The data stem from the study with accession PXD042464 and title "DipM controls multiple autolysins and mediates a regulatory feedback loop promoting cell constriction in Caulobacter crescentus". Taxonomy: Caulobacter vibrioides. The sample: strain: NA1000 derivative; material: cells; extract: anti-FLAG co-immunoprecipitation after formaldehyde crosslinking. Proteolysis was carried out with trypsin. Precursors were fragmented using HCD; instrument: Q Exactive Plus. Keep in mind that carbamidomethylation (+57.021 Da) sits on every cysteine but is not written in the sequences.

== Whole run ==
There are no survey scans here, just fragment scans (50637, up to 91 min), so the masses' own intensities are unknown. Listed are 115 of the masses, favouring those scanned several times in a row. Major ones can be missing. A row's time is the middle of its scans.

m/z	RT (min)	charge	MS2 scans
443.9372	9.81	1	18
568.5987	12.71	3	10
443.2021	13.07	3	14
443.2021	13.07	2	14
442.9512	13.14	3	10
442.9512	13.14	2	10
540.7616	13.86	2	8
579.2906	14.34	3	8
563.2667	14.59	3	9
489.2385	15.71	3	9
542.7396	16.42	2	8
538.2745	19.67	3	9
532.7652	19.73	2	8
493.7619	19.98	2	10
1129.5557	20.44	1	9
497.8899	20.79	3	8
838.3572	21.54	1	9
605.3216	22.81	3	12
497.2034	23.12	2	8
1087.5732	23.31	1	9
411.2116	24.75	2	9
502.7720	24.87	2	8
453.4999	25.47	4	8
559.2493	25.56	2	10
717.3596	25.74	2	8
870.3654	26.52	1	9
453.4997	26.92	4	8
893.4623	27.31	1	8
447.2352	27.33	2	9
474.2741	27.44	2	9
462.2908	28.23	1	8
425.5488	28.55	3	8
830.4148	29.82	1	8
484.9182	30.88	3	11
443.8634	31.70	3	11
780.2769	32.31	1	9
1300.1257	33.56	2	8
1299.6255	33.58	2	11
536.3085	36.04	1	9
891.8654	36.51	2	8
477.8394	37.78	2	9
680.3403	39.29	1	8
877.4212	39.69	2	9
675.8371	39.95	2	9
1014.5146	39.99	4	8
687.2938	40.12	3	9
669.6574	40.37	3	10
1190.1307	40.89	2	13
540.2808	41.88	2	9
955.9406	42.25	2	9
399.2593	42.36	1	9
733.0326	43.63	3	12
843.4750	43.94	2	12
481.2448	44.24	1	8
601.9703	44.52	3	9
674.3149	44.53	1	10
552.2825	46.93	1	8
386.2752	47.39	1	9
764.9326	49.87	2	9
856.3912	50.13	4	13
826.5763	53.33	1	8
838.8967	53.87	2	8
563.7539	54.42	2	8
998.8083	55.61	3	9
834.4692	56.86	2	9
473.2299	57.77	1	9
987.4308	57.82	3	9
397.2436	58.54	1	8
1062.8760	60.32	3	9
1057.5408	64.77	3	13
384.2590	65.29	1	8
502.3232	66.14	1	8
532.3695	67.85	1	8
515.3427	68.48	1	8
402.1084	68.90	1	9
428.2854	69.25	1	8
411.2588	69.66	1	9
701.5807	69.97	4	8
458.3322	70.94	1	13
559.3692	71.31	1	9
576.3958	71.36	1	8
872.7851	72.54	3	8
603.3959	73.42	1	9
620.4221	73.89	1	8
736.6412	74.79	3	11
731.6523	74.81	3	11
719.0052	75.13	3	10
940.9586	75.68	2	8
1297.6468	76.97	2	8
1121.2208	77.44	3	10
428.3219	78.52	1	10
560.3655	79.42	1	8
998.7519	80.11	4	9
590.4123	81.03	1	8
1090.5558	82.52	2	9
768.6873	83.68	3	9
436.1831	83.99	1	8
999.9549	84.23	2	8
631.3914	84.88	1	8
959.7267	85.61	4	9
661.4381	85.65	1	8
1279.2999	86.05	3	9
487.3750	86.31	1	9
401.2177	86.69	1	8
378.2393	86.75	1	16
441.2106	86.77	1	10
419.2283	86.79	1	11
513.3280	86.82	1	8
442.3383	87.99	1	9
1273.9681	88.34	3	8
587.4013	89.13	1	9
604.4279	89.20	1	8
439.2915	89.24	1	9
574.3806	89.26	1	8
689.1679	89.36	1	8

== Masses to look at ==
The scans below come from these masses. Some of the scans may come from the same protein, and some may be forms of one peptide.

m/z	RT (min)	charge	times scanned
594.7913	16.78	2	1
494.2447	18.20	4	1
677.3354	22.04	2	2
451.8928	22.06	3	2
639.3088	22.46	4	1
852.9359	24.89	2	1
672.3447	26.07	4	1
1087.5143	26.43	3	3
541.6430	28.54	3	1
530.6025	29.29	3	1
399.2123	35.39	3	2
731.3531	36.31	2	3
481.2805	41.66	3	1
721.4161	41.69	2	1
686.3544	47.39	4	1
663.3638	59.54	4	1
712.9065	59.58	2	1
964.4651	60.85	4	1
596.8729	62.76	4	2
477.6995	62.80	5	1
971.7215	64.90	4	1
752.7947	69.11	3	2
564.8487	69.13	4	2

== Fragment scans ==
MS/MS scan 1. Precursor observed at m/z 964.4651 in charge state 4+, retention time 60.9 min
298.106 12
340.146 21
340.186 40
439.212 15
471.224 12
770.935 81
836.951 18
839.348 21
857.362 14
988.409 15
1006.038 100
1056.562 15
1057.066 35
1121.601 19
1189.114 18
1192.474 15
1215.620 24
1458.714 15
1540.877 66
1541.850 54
Fragment ions:
1540.877	y13
770.935	y13^2+
1006.038	y17^2+
1056.562	y18^2+
857.362	b9
988.409	b10
1192.474	b12
298.106	b3-18
839.348	b9-18
340.186	internal PEL
471.224	internal PELM
1057.066	y18^2+ M+1
Ranked matches:
  EEGAGDQGIMFGYASTETPELMPATLQYSHNILKR	tentative, 60%
Source protein: Methionine adenosyltransferase (metK, A0A0H3C5U2), if the peptide is right

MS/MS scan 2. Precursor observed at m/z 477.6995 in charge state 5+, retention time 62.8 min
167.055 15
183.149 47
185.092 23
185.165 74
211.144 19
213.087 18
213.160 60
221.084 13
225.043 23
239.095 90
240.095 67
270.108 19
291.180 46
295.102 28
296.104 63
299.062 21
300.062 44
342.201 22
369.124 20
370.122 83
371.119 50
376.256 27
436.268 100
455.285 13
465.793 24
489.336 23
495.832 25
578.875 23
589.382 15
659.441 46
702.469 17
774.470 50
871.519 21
Fragment ions:
376.256	y3
489.336	y4
659.441	y6
774.470	y7
871.519	y8
436.268	y8^2+
291.180	y8^3+
213.160	b2
342.201	b3
455.285	b4
465.793	b8^2+
578.875	b10^2+
185.165	a2
183.149	internal LP-28
185.092	internal PD-28
211.144	internal LP
213.087	internal PD
270.108	internal PDG
Ranked matches:
  VLELIKPHILPIFPDGLITKK	firm, 99%
Source protein: Methionine adenosyltransferase (metK, A0A0H3C5U2)

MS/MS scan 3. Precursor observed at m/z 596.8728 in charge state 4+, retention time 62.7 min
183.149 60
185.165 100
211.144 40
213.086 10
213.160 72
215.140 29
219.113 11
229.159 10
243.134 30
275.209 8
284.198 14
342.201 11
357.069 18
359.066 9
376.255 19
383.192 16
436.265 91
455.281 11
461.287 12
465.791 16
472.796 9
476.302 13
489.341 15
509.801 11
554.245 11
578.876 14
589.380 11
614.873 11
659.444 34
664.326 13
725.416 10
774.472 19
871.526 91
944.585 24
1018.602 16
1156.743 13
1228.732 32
Same neutral mass as scan 2, at another charge and at about the same time. Shared peaks include that scan's b8^2+, b10^2+, y3, y4, y6, y7, y8 and y8^2+.
Fragment ions:
275.209	y2
376.255	y3
489.341	y4
659.444	y6
774.472	y7
871.526	y8
436.265	y8^2+
1018.602	y9
509.801	y9^2+
1228.732	y11
614.873	y11^2+
213.160	b2
342.201	b3
455.281	b4
465.791	b8^2+
1156.743	b10
578.876	b10^2+
185.165	a2
183.149	internal LP-28
211.144	internal LP
213.086	internal PD
215.140	internal IT
243.134	internal LE
284.198	internal GLI
383.192	internal PDGL
461.287	internal PHIL
476.302	internal IKPH
Ranked matches:
  VLELIKPHILPIFPDGLITKK	firm, 99%
Source protein: Methionine adenosyltransferase (metK, A0A0H3C5U2)

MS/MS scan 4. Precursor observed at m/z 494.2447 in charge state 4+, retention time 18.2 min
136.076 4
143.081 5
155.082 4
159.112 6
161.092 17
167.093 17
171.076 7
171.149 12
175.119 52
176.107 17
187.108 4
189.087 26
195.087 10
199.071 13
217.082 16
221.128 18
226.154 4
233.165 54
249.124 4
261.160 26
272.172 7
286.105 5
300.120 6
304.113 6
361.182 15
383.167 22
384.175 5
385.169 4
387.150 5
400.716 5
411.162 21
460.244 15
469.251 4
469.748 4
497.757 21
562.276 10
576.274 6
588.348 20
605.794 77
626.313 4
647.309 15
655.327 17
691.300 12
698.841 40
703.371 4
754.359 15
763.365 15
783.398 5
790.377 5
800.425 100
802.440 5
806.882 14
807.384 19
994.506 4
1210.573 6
Fragment ions:
175.119	y1
361.182	y3
588.348	y5
703.371	y6
800.425	y7
400.716	y7^2+
469.251	y8^2+
994.506	y9
497.757	y9^2+
562.276	y10^2+
1210.573	y11
605.794	y11^2+
655.327	y12^2+
698.841	y13^2+
763.365	y14^2+
806.882	y15^2+
261.160	b2
807.384	b15^2+
783.398	y7-17
754.359	y14-18^2+
647.309	b6-18
233.165	a2
159.112	internal SV-28
161.092	internal TS-28
167.093	internal GH-28
171.076	internal TS-18
187.108	internal SV
189.087	internal TS
195.087	internal GH
199.071	internal SE-18
217.082	internal SE
221.128	internal FT-28
249.124	internal FT
286.105	internal SES-18
304.113	internal SES
411.162	internal SEGH
626.313	internal PDKVAD
469.748	y8^2+ M+1
Ranked matches:
  IFTSESVSEGHPDKVADR	firm, 99%
Source protein: Methionine adenosyltransferase (metK, A0A0H3C5U2)

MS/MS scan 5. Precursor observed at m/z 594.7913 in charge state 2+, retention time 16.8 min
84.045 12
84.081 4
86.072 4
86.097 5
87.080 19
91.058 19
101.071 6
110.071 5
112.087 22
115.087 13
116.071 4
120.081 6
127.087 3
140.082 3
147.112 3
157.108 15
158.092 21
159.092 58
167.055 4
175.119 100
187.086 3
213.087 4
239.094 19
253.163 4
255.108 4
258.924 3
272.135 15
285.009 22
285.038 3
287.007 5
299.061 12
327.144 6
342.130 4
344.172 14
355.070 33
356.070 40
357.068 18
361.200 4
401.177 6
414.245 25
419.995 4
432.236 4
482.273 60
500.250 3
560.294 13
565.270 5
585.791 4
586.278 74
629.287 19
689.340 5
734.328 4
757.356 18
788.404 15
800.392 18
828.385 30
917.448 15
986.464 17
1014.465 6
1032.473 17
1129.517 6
Fragment ions:
175.119	y1
361.200	y2
432.236	y3
560.294	y4
689.340	y5
788.404	y6
917.448	y7
1032.473	y8
272.135	b2
401.177	b3
500.250	b4
629.287	b5
828.385	b7
1014.465	b8
157.108	y1-18
158.092	y1-17
344.172	y2-17
255.108	b2-17
800.392	a7
986.464	a8
585.791	precursor-18^2+
586.278	precursor-17^2+
84.045	immonium E-18
101.071	immonium Q
112.087	immonium R-17
159.092	immonium W
Ranked matches:
  RDEVEQAWR	firm, 99%
Source protein: Glucose-6-phosphate 1-dehydrogenase (zwf, A0A0H3C940)

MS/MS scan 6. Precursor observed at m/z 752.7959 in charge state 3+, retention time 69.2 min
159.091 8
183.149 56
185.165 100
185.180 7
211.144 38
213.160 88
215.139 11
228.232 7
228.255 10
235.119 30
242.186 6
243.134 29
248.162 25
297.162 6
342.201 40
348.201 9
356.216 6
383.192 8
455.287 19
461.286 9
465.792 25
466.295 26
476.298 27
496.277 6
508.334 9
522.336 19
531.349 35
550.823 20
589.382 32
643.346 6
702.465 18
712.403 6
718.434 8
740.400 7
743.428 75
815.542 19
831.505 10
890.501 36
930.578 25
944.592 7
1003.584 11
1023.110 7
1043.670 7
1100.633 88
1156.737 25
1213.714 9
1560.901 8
Compared with scan 2, this peptide measures about 128.10 Da lighter. The peaks in common include that scan's b2, b3, b4 and b8^2+. Moved by the same mass: that scan's y3 to 248.162 (y2 here), y6 to 531.349 (y5 here), y8 to 743.428 (y7 here).
Fragment ions:
248.162	y2
531.349	y5
743.428	y7
890.501	y8
1003.584	y9
1100.633	y10
550.823	y10^2+
1213.714	y11
1560.901	y14
213.160	b2
342.201	b3
455.287	b4
930.578	b8
465.792	b8^2+
1043.670	b9
522.336	b9^2+
1156.737	b10
185.165	a2
183.149	internal LP-28
211.144	internal LP
215.139	internal IT
235.119	internal PH
242.186	internal IK
243.134	internal LE
348.201	internal PHI
356.216	internal LEL
383.192	internal PDGL
461.286	internal PHIL
476.298	internal IKPH
496.277	internal PDGLI
466.295	b8^2+ M+1
Ranked matches:
  VLELIKPHILPIFPDGLITK	firm, 99%
Source protein: Methionine adenosyltransferase (metK, A0A0H3C5U2)

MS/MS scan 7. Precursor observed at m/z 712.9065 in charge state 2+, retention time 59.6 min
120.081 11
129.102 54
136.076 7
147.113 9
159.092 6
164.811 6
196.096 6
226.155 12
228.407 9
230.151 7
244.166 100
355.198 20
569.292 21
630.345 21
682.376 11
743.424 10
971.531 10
Fragment ions:
147.113	y1
244.166	y2
630.345	y6
743.424	y7
971.531	y9
569.292	b5
682.376	b6
129.102	y1-18
226.155	y2-18
355.198	y3-18
230.151	internal TK
Ranked matches:
  [Gln->pyro-Glu]-QLTKDILGSLEPK	firm, 99%
Source protein: Methionine adenosyltransferase (metK, A0A0H3C5U2)

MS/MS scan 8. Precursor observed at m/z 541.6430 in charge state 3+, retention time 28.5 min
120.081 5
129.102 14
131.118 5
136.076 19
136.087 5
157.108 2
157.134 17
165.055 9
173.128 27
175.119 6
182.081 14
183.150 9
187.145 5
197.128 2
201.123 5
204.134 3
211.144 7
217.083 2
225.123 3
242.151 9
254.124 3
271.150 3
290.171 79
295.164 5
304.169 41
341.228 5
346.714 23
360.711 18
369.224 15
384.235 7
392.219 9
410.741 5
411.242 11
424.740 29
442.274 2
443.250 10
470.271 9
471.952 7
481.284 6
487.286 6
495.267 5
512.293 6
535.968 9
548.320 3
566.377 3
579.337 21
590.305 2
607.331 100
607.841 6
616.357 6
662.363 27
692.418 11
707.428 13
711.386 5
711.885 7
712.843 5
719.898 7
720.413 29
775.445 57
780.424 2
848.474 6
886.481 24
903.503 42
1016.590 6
Fragment ions:
182.081	y1
295.164	y2
392.219	y3
548.320	y4
662.363	y5
775.445	y6
903.503	y7
1016.590	y8
719.898	y11^2+
341.228	b3
470.271	b4
607.331	b5
304.169	b5^2+
720.413	b6
360.711	b6^2+
848.474	b7
424.740	b7^2+
481.284	b8^2+
616.357	b10^2+
886.481	y7-17
711.386	y11-17^2+
590.305	b5-17
607.841	b10-17^2+
157.134	a2
442.274	a4
579.337	a5
692.418	a6
535.968	precursor-17^3+
183.150	internal PI-28
211.144	internal PI
242.151	internal LQ
271.150	internal NR
384.235	internal LNR
512.293	internal QLNR
136.076	immonium Y
711.885	y11-17^2+ M+1
Ranked matches:
  AIREHLQLNRPIY	firm, 99%
Source protein: Methionine adenosyltransferase (metK, A0A0H3C5U2)

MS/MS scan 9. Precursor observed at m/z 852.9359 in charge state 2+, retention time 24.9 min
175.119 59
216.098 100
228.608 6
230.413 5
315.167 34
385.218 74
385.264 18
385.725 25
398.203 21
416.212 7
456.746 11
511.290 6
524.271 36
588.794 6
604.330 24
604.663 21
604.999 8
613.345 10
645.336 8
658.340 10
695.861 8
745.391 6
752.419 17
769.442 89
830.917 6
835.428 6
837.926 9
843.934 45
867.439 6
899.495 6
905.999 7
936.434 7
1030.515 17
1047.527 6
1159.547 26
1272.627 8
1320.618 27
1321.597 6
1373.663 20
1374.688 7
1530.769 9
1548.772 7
Fragment ions:
175.119	y1
769.442	y7
1047.527	y9
524.271	y9^2+
588.794	y10^2+
645.336	y11^2+
695.861	y12^2+
745.391	y13^2+
216.098	b2
315.167	b3
416.212	b4
658.340	b6
936.434	b8
1320.618	b12
1530.769	b14
752.419	y7-17
867.439	y8-17
1030.515	y9-17
1159.547	y10-17
1272.627	y11-17
1373.663	y12-17
398.203	b4-18
511.290	b5-18
843.934	precursor-18^2+
Ranked matches:
  SQVTLEYDGNGRPLR	firm, 99%
Source protein: Methionine adenosyltransferase (metK, A0A0H3C5U2)

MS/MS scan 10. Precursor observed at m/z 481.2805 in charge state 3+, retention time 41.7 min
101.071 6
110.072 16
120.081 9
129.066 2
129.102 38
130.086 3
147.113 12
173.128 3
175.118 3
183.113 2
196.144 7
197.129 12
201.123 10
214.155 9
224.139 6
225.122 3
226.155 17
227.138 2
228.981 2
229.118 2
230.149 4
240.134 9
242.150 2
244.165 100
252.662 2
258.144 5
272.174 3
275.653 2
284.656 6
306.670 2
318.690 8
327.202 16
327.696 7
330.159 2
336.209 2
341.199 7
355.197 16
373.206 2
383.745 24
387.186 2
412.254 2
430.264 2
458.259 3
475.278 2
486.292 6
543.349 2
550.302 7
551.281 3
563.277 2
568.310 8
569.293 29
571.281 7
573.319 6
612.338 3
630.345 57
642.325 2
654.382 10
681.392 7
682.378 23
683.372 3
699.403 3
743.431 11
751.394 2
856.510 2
Compared with scan 7, this peptide measures about 17.02 Da heavier. Recurring here: scan 7's y1, y2, y6 and y7. Shifted by that mass: that scan's b6 to 699.403.
Fragment ions:
147.113	y1
244.165	y2
373.206	y3
486.292	y4
573.319	y5
630.345	y6
743.431	y7
856.510	y8
242.150	b2
699.403	b6
129.102	y1-18
130.086	y1-17
226.155	y2-18
227.138	y2-17
355.197	y3-18
612.338	y6-18
306.670	y6-18^2+
224.139	b2-18
225.122	b2-17
568.310	b5-18
569.293	b5-17
284.656	b5-18^2+
681.392	b6-18
682.378	b6-17
341.199	b6-18^2+
101.071	a1
214.155	a2
475.278	precursor-18^3+
173.128	internal SL-28
183.113	internal SL-18
201.123	internal SL
229.118	internal DI
230.149	internal TK
240.134	internal LGS-18
258.144	internal LGS
387.186	internal GSLE
458.259	internal LTKD
Ranked matches:
  QLTKDILGSLEPK	firm, 99%
Source protein: Methionine adenosyltransferase (metK, A0A0H3C5U2)

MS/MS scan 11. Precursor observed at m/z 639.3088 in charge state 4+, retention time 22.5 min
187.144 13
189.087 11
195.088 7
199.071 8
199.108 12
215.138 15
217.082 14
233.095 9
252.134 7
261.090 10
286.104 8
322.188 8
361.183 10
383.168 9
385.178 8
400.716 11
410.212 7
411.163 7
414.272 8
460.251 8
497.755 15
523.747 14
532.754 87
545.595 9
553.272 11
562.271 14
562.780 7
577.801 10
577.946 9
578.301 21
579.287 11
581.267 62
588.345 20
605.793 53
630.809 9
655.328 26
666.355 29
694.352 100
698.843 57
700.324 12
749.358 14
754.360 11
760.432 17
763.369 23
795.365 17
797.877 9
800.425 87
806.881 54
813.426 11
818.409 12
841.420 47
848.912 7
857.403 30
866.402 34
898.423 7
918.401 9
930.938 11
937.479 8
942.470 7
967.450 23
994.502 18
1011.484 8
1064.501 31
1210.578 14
Against scan 4, the neutral mass is about 580.26 Da heavier. The peaks in common include scan 4's y9, y9^2+, y11, y11^2+, y12^2+, y13^2+, y14^2+ and y15^2+. Moved by the same mass: scan 4's b2 to 841.420 (b7 here).
Fragment ions:
361.183	y3
460.251	y4
588.345	y5
800.425	y7
400.716	y7^2+
937.479	y8
994.502	y9
497.755	y9^2+
1210.578	y11
605.793	y11^2+
655.328	y12^2+
698.843	y13^2+
763.369	y14^2+
806.881	y15^2+
857.403	y16^2+
930.938	y17^2+
581.267	b5
694.352	b6
841.420	b7
942.470	b8
553.272	y10-18^2+
754.360	y14-18^2+
797.877	y15-18^2+
1011.484	b9-18
666.355	a6
813.426	a7
189.087	internal TS
195.088	internal GH
199.071	internal SE-18
217.082	internal SE
411.163	internal SEGH
Ranked matches:
  SRSSYIFTSESVSEGHPDKVADR	firm, 99%
Source protein: Methionine adenosyltransferase (metK, A0A0H3C5U2)
Likely interfering peptide: LTPTATDQEFR [z=2] - b2 215.138, y2 322.188, y4 579.287, y6 795.365, y7 866.402, y8 967.450, y9 1064.501

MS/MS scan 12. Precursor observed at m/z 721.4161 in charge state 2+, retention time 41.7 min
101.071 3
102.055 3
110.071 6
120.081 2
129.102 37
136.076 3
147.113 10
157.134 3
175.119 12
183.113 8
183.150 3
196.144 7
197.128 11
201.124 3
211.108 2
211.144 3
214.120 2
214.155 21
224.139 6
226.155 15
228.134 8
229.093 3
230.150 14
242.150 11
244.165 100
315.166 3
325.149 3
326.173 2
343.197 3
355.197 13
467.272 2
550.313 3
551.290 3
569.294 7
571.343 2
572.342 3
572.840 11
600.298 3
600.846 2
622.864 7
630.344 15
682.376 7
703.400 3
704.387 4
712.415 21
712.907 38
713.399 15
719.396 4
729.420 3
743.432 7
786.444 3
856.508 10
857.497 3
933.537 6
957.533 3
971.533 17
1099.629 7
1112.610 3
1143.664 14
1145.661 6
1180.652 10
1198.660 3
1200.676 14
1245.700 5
Same neutral mass as scan 10, at another charge and at about the same time. The peaks in common include scan 10's b2, y1, y2, y6, y7 and y8.
Fragment ions:
147.113	y1
244.165	y2
630.344	y6
743.432	y7
856.508	y8
971.533	y9
1099.629	y10
550.313	y10^2+
1200.676	y11
600.846	y11^2+
242.150	b2
343.197	b3
1198.660	b11
129.102	y1-18
226.155	y2-18
355.197	y3-18
224.139	b2-18
326.173	b3-17
569.294	b5-17
682.376	b6-17
1180.652	b11-18
101.071	a1
214.155	a2
712.415	precursor-18^2+
712.907	precursor-17^2+
183.113	internal SL-18
201.124	internal SL
230.150	internal TK
102.055	immonium E
Ranked matches:
  QLTKDILGSLEPK	firm, 99%
Source protein: Methionine adenosyltransferase (metK, A0A0H3C5U2)

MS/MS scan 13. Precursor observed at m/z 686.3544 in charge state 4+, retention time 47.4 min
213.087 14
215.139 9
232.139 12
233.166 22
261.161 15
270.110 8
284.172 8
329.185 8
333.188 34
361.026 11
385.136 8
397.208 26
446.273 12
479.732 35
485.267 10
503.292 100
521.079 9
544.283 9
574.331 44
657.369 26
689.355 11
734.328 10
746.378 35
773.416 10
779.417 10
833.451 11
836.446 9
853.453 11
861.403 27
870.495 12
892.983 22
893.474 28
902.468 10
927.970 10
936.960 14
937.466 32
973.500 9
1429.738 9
Fragment ions:
232.139	y2
333.188	y3
446.273	y4
503.292	y5
574.331	y6
689.355	y7
746.378	y8
861.403	y9
479.732	y10^2+
936.960	y19^2+
544.283	b4
657.369	b5
329.185	b5^2+
870.495	b7
779.417	b13^2+
892.983	b16^2+
927.970	y19-18^2+
853.453	b7-17
213.087	internal PD
215.139	internal LT
270.110	internal GPD
385.136	internal PDGD
Ranked matches:
  KTQWLVNPTGRFEIGGPDGDAGLTGR	firm, 99%
Source protein: Methionine adenosyltransferase (metK, A0A0H3C5U2)

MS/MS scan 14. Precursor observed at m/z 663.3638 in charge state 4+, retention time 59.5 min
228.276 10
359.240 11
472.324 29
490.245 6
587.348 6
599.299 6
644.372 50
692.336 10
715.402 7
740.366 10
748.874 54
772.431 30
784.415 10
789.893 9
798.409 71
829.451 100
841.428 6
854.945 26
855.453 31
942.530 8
Fragment ions:
359.240	y3
472.324	y4
587.348	y5
644.372	y6
715.402	y7
772.431	y8
829.451	y9
942.530	y10
692.336	b13^2+
748.874	b14^2+
798.409	b15^2+
854.945	b16^2+
740.366	b14-17^2+
789.893	b15-17^2+
855.453	b16^2+ M+1
Ranked matches:
  AKNNDVGENGREVLVLLGGAGDLALR	good, 90%
Source protein: Glucose-6-phosphate 1-dehydrogenase (zwf, A0A0H3C940)

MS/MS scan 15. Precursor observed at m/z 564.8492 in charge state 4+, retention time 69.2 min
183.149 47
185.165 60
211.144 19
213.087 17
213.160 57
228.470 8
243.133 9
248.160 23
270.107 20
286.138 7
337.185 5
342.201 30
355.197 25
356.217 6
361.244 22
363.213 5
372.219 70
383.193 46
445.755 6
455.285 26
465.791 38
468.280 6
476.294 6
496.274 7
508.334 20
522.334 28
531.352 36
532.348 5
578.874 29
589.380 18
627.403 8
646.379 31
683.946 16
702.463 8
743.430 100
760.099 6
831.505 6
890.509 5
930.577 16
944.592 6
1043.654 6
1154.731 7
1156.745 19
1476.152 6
Same neutral mass as scan 6, at another charge and at about the same time. Recurring here: scan 6's b8^2+, b9, b9^2+, b10, y2, y5, y7 and y8.
Fragment ions:
248.160	y2
361.244	y3
531.352	y5
646.379	y6
743.430	y7
372.219	y7^2+
890.509	y8
445.755	y8^2+
213.160	b2
342.201	b3
455.285	b4
930.577	b8
465.791	b8^2+
1043.654	b9
522.334	b9^2+
1156.745	b10
578.874	b10^2+
627.403	b11^2+
683.946	b12^2+
363.213	y7-18^2+
185.165	a2
183.149	internal LP-28
211.144	internal LP
213.087	internal PD
243.133	internal LE
270.107	internal PDG
286.138	internal DGL
356.217	internal LEL
383.193	internal PDGL
496.274	internal PDGLI
Ranked matches:
  VLELIKPHILPIFPDGLITK	firm, 99%
Source protein: Methionine adenosyltransferase (metK, A0A0H3C5U2)

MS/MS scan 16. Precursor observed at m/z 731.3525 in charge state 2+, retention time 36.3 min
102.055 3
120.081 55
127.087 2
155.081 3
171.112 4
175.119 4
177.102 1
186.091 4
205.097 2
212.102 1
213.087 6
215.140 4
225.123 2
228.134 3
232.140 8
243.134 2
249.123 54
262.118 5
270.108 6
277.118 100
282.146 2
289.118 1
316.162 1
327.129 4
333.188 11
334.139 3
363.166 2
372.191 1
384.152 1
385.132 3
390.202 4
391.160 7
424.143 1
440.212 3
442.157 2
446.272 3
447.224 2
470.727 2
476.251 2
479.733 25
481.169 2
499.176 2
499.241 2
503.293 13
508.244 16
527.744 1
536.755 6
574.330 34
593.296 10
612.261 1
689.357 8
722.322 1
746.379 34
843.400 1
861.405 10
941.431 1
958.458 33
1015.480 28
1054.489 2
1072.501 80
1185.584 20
Relative to scan 13, this peptide measures about 1280.70 Da lighter. Recurring here: that scan's y3, y4, y5, y6, y7, y8, y9 and y10^2+.
Fragment ions:
175.119	y1
232.140	y2
333.188	y3
446.272	y4
503.293	y5
574.330	y6
689.357	y7
746.379	y8
861.405	y9
958.458	y10
479.733	y10^2+
1015.480	y11
508.244	y11^2+
1072.501	y12
536.755	y12^2+
1185.584	y13
593.296	y13^2+
277.118	b2
390.202	b3
447.224	b4
316.162	y3-17
843.400	y9-18
941.431	y10-17
470.727	y10-18^2+
499.241	y11-18^2+
1054.489	y12-18
527.744	y12-18^2+
372.191	b3-18
249.123	a2
127.087	internal GP-28
155.081	internal GP
171.112	internal IG
212.102	internal GGP
213.087	internal PD
215.140	internal LT
225.123	internal EI-18
228.134	internal IGG
243.134	internal EI
270.108	internal GPD
327.129	internal GGPD
385.132	internal PDGD
102.055	immonium E
120.081	immonium F
Ranked matches:
  FEIGGPDGDAGLTGR	firm, 99%
Source protein: Methionine adenosyltransferase (metK, A0A0H3C5U2)

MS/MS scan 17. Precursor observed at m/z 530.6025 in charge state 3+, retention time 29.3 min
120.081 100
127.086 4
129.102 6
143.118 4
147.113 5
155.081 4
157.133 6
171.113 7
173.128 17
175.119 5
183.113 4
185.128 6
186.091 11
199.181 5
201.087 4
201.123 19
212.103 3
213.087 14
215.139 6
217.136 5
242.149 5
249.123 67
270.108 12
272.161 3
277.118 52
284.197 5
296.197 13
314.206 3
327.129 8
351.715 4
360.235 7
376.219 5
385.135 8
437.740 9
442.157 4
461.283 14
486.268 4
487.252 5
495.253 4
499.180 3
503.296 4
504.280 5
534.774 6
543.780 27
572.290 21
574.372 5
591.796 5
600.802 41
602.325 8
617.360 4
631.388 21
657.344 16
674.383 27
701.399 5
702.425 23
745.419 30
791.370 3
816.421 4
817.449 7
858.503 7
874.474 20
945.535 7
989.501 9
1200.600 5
Relative to scan 16, this peptide measures about 128.10 Da heavier. The peaks in common include scan 16's b2. Shifted by that mass: that scan's y2 to 360.235 (y3 here), y3 to 461.283 (y4 here), y4 to 574.372 (y5 here), y5 to 631.388 (y6 here), y6 to 702.425 (y7 here).
Fragment ions:
147.113	y1
360.235	y3
461.283	y4
574.372	y5
631.388	y6
702.425	y7
351.715	y7^2+
817.449	y8
874.474	y9
437.740	y9^2+
989.501	y10
495.253	y10^2+
543.780	y11^2+
572.290	y12^2+
1200.600	y13
600.802	y13^2+
657.344	y14^2+
277.118	b2
129.102	y1-18
534.774	y11-18^2+
591.796	y13-18^2+
249.123	a2
127.086	internal GP-28
143.118	internal IG-28
155.081	internal GP
171.113	internal IG
212.103	internal GGP
213.087	internal PD
215.139	internal LT
242.149	internal AGL
270.108	internal GPD
272.161	internal GLT
327.129	internal GGPD
385.135	internal PDGD
120.081	immonium F
Ranked matches:
  FEIGGPDGDAGLTGRK	firm, 99%
Source protein: Methionine adenosyltransferase (metK, A0A0H3C5U2)
Likely interfering peptide: LSIAGIQQTK [z=2] - b2 201.123, b3 314.206, y3 376.219, y4 504.280, y5 617.360, y6 674.383, y7 745.419, y8 858.503, y9 945.535

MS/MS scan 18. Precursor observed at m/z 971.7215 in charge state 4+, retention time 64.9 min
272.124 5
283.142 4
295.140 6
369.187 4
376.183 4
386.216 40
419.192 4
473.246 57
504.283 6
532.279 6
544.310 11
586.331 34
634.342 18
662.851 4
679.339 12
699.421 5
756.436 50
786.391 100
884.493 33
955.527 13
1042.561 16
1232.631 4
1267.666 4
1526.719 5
Fragment ions:
386.216	y4
473.246	y5
586.331	y6
699.421	y7
756.436	y8
884.493	y9
955.527	y10
1042.561	y11
1267.666	y13
634.342	y13^2+
662.851	y14^2+
376.183	b3
532.279	b5
369.187	y4-17
504.283	a5
272.124	internal DGV
283.142	internal GPQ
Ranked matches:
  FIDGVSAAWEEASIEPAHYAAGTWGPQSAQGLISPGGR	good, 90%
Source protein: Glucose-6-phosphate 1-dehydrogenase (zwf, A0A0H3C940)

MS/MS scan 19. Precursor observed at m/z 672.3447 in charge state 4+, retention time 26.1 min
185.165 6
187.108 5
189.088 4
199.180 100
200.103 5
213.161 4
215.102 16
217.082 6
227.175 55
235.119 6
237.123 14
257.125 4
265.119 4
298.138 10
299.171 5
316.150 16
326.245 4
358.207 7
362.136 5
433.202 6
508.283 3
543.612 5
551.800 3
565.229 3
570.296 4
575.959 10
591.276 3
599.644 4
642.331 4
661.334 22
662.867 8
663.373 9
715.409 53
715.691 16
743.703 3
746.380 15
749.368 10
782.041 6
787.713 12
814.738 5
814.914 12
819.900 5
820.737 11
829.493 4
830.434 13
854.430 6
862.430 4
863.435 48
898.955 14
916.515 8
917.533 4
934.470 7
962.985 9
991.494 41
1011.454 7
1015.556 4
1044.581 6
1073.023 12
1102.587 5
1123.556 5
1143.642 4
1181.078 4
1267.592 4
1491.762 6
Fragment ions:
715.409	y6
358.207	y6^2+
830.434	y7
1015.556	y9
508.283	y9^2+
1102.587	y10
551.800	y10^2+
1491.762	y15
746.380	y15^2+
814.914	y16^2+
543.612	y16^3+
863.435	y17^2+
575.959	y17^3+
898.955	y18^2+
599.644	y18^3+
934.470	y19^2+
962.985	y20^2+
642.331	y20^3+
991.494	y21^2+
661.334	y21^3+
1073.023	y22^2+
715.691	y22^3+
1123.556	y23^2+
749.368	y23^3+
1181.078	y24^2+
787.713	y24^3+
820.737	y25^3+
227.175	b2
326.245	b3
854.430	y17-18^2+
199.180	a2
185.165	internal IV-28
187.108	internal VD-28
189.088	internal DT-28
200.103	internal GAA
213.161	internal IV
215.102	internal VD
217.082	internal DT
235.119	internal PH
237.123	internal TY-28
257.125	internal GGAA
265.119	internal TY
298.138	internal VDT-18
316.150	internal VDT
Ranked matches:
  IIVDTYGGAAPHGGGAFSGKDPTKVDR	firm, 99%
Source protein: Methionine adenosyltransferase (metK, A0A0H3C5U2)

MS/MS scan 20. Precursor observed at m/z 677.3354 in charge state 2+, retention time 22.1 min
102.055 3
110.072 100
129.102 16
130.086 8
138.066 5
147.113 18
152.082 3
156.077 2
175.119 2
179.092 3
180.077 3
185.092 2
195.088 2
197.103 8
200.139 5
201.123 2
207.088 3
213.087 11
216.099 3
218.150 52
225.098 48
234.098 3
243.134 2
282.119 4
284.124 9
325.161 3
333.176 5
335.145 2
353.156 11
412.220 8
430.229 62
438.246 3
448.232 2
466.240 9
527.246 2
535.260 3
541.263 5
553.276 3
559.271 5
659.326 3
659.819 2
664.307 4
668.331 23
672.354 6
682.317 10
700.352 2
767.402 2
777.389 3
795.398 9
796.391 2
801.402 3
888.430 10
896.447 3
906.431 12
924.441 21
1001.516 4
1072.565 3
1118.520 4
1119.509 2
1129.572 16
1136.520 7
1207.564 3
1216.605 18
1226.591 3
Fragment ions:
147.113	y1
218.150	y2
333.176	y3
430.229	y4
559.271	y5
672.354	y6
801.402	y7
888.430	y8
1001.516	y9
1129.572	y11
1216.605	y12
225.098	b2
282.119	b3
353.156	b4
466.240	b5
553.276	b6
682.317	b7
795.398	b8
924.441	b9
1136.520	b11
1207.564	b12
129.102	y1-18
130.086	y1-17
200.139	y2-18
201.123	y2-17
412.220	y4-18
541.263	y5-18
207.088	b2-18
335.145	b4-18
448.232	b5-18
535.260	b6-18
664.307	b7-18
777.389	b8-18
906.431	b9-18
1118.520	b11-18
197.103	a2
325.161	a4
438.246	a5
767.402	a8
896.447	a9
668.331	precursor-18^2+
185.092	internal PD-28
213.087	internal PD
216.099	internal SGA
243.134	internal EL
284.124	internal PDA
102.055	immonium E
110.072	immonium H
Ranked matches:
  HSGALSELEPDAK	firm, 99%
Source protein: Methionine adenosyltransferase (metK, A0A0H3C5U2)

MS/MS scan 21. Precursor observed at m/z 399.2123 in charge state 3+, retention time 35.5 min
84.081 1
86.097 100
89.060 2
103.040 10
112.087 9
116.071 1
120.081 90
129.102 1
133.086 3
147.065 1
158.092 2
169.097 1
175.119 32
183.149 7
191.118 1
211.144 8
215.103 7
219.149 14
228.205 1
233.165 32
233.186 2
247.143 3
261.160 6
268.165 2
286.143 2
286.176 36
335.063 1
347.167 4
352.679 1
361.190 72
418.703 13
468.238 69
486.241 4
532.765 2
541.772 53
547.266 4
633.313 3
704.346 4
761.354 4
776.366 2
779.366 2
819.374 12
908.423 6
Fragment ions:
175.119	y1
347.167	y3
361.190	y6^2+
418.703	y7^2+
468.238	y8^2+
541.772	y9^2+
261.160	b2
158.092	y1-17
486.241	y4-17
633.313	y5-17
704.346	y6-17
352.679	y6-17^2+
819.374	y7-17
532.765	y9-18^2+
233.165	a2
215.103	internal VD
219.149	internal FV-28
247.143	internal FV
86.097	immonium L/I
112.087	immonium R-17
120.081	immonium F
Ranked matches:
  LFVDAFRGDR	firm, 99%
Source protein: Glucose-6-phosphate 1-dehydrogenase (zwf, A0A0H3C940)

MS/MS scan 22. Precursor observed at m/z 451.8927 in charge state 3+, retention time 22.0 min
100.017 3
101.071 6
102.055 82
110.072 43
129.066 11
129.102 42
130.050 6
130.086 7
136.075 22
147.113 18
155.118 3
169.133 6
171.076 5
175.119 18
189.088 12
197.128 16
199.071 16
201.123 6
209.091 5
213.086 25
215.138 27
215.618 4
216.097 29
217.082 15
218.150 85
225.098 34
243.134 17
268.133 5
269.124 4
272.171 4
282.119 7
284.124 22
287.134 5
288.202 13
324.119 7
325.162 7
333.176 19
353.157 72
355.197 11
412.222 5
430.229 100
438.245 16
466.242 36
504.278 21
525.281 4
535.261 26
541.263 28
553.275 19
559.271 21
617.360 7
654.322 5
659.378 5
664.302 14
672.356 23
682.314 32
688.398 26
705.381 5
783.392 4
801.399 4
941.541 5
Same neutral mass as scan 20, at another charge and at about the same time. The peaks in common include scan 20's b7, y1, y2, y3, y4, y5, y6 and y7.
Fragment ions:
147.113	y1
218.150	y2
333.176	y3
430.229	y4
215.618	y4^2+
559.271	y5
672.356	y6
801.399	y7
225.098	b2
282.119	b3
353.157	b4
466.242	b5
553.275	b6
682.314	b7
129.102	y1-18
130.086	y1-17
201.123	y2-17
412.222	y4-18
541.263	y5-18
783.392	y7-18
535.261	b6-18
268.133	b6-18^2+
664.302	b7-18
325.162	a4
438.245	a5
525.281	a6
654.322	a7
101.071	internal GA-28
129.066	internal GA
189.088	internal SE-28
199.071	internal SE-18
213.086	internal PD
215.138	internal EL-28
216.097	internal SGA
217.082	internal SE
243.134	internal EL
284.124	internal PDA
102.055	immonium E
110.072	immonium H
Ranked matches:
  HSGALSELEPDAK	firm, 99%
Source protein: Methionine adenosyltransferase (metK, A0A0H3C5U2)

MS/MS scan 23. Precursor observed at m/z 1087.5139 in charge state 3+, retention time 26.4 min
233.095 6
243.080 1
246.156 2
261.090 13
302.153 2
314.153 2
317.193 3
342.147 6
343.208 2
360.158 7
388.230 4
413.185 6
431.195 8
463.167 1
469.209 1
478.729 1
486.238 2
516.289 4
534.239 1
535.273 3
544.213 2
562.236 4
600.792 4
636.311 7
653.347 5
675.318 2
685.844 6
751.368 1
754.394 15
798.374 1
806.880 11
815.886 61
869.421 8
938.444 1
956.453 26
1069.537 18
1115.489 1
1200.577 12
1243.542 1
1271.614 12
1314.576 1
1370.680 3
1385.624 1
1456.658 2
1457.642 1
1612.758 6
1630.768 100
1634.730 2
Fragment ions:
1630.768	b15
815.886	b15^2+
1370.680	y13-18
685.844	y13-18^2+
675.318	b6-17
1612.758	b15-18
806.880	b15-18^2+
Ranked matches:
  GYDVTRYVLACFGGAGGQHACLVADALGM[Oxidation]SK	tentative, 60%
Source protein: N-methylhydantoinase HyuB (CCNA_02454, A0A0H3C9T9), if the peptide is right

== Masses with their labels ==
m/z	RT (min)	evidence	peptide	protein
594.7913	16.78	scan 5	RDEVEQAWR	zwf
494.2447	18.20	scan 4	IFTSESVSEGHPDKVADR	metK
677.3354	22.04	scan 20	HSGALSELEPDAK	metK
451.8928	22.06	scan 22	HSGALSELEPDAK	metK
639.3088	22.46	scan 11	SRSSYIFTSESVSEGHPDKVADR	metK
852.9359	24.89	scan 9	SQVTLEYDGNGRPLR	metK
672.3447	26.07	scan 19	IIVDTYGGAAPHGGGAFSGKDPTKVDR	metK
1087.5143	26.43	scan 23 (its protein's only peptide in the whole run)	GYDVTRYVLACFGGAGGQHACLVADALGM[Oxidation]SK (uncertain)	N-methylhydantoinase HyuB (A0A0H3C9T9), if the peptide is right (rests on one peptide)
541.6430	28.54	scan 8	AIREHLQLNRPIY	metK
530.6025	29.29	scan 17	FEIGGPDGDAGLTGRK	metK
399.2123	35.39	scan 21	LFVDAFRGDR	zwf
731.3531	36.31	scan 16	FEIGGPDGDAGLTGR	metK
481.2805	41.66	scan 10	QLTKDILGSLEPK	metK
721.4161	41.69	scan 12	QLTKDILGSLEPK	metK
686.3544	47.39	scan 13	KTQWLVNPTGRFEIGGPDGDAGLTGR	metK
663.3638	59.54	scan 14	AKNNDVGENGREVLVLLGGAGDLALR	zwf
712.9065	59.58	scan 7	[Gln->pyro-Glu]-QLTKDILGSLEPK	metK
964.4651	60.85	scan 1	EEGAGDQGIMFGYASTETPELMPATLQYSHNILKR (uncertain)	metK, if the peptide is right
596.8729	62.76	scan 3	VLELIKPHILPIFPDGLITKK	metK
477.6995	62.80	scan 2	VLELIKPHILPIFPDGLITKK	metK
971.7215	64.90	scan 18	FIDGVSAAWEEASIEPAHYAAGTWGPQSAQGLISPGGR	zwf
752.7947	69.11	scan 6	VLELIKPHILPIFPDGLITK	metK
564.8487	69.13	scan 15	VLELIKPHILPIFPDGLITK	metK

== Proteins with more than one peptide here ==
- Scans 2, 3, 4, 6, 7, 8, 9, 10, 11, 12, 13, 15, 16, 17, 19, 20 and 22: 12 peptides of Methionine adenosyltransferase (metK, A0A0H3C5U2). These scans cover residues 2-24, 73-85, 169-196, 220-293 and 361-373 of its 407 residues. Scan 1 may belong here too.
- Scans 5, 14, 18 and 21: 4 peptides of Glucose-6-phosphate 1-dehydrogenase (zwf, A0A0H3C940). These scans cover residues 2-27, 422-431 and 437-483 of its 487 residues.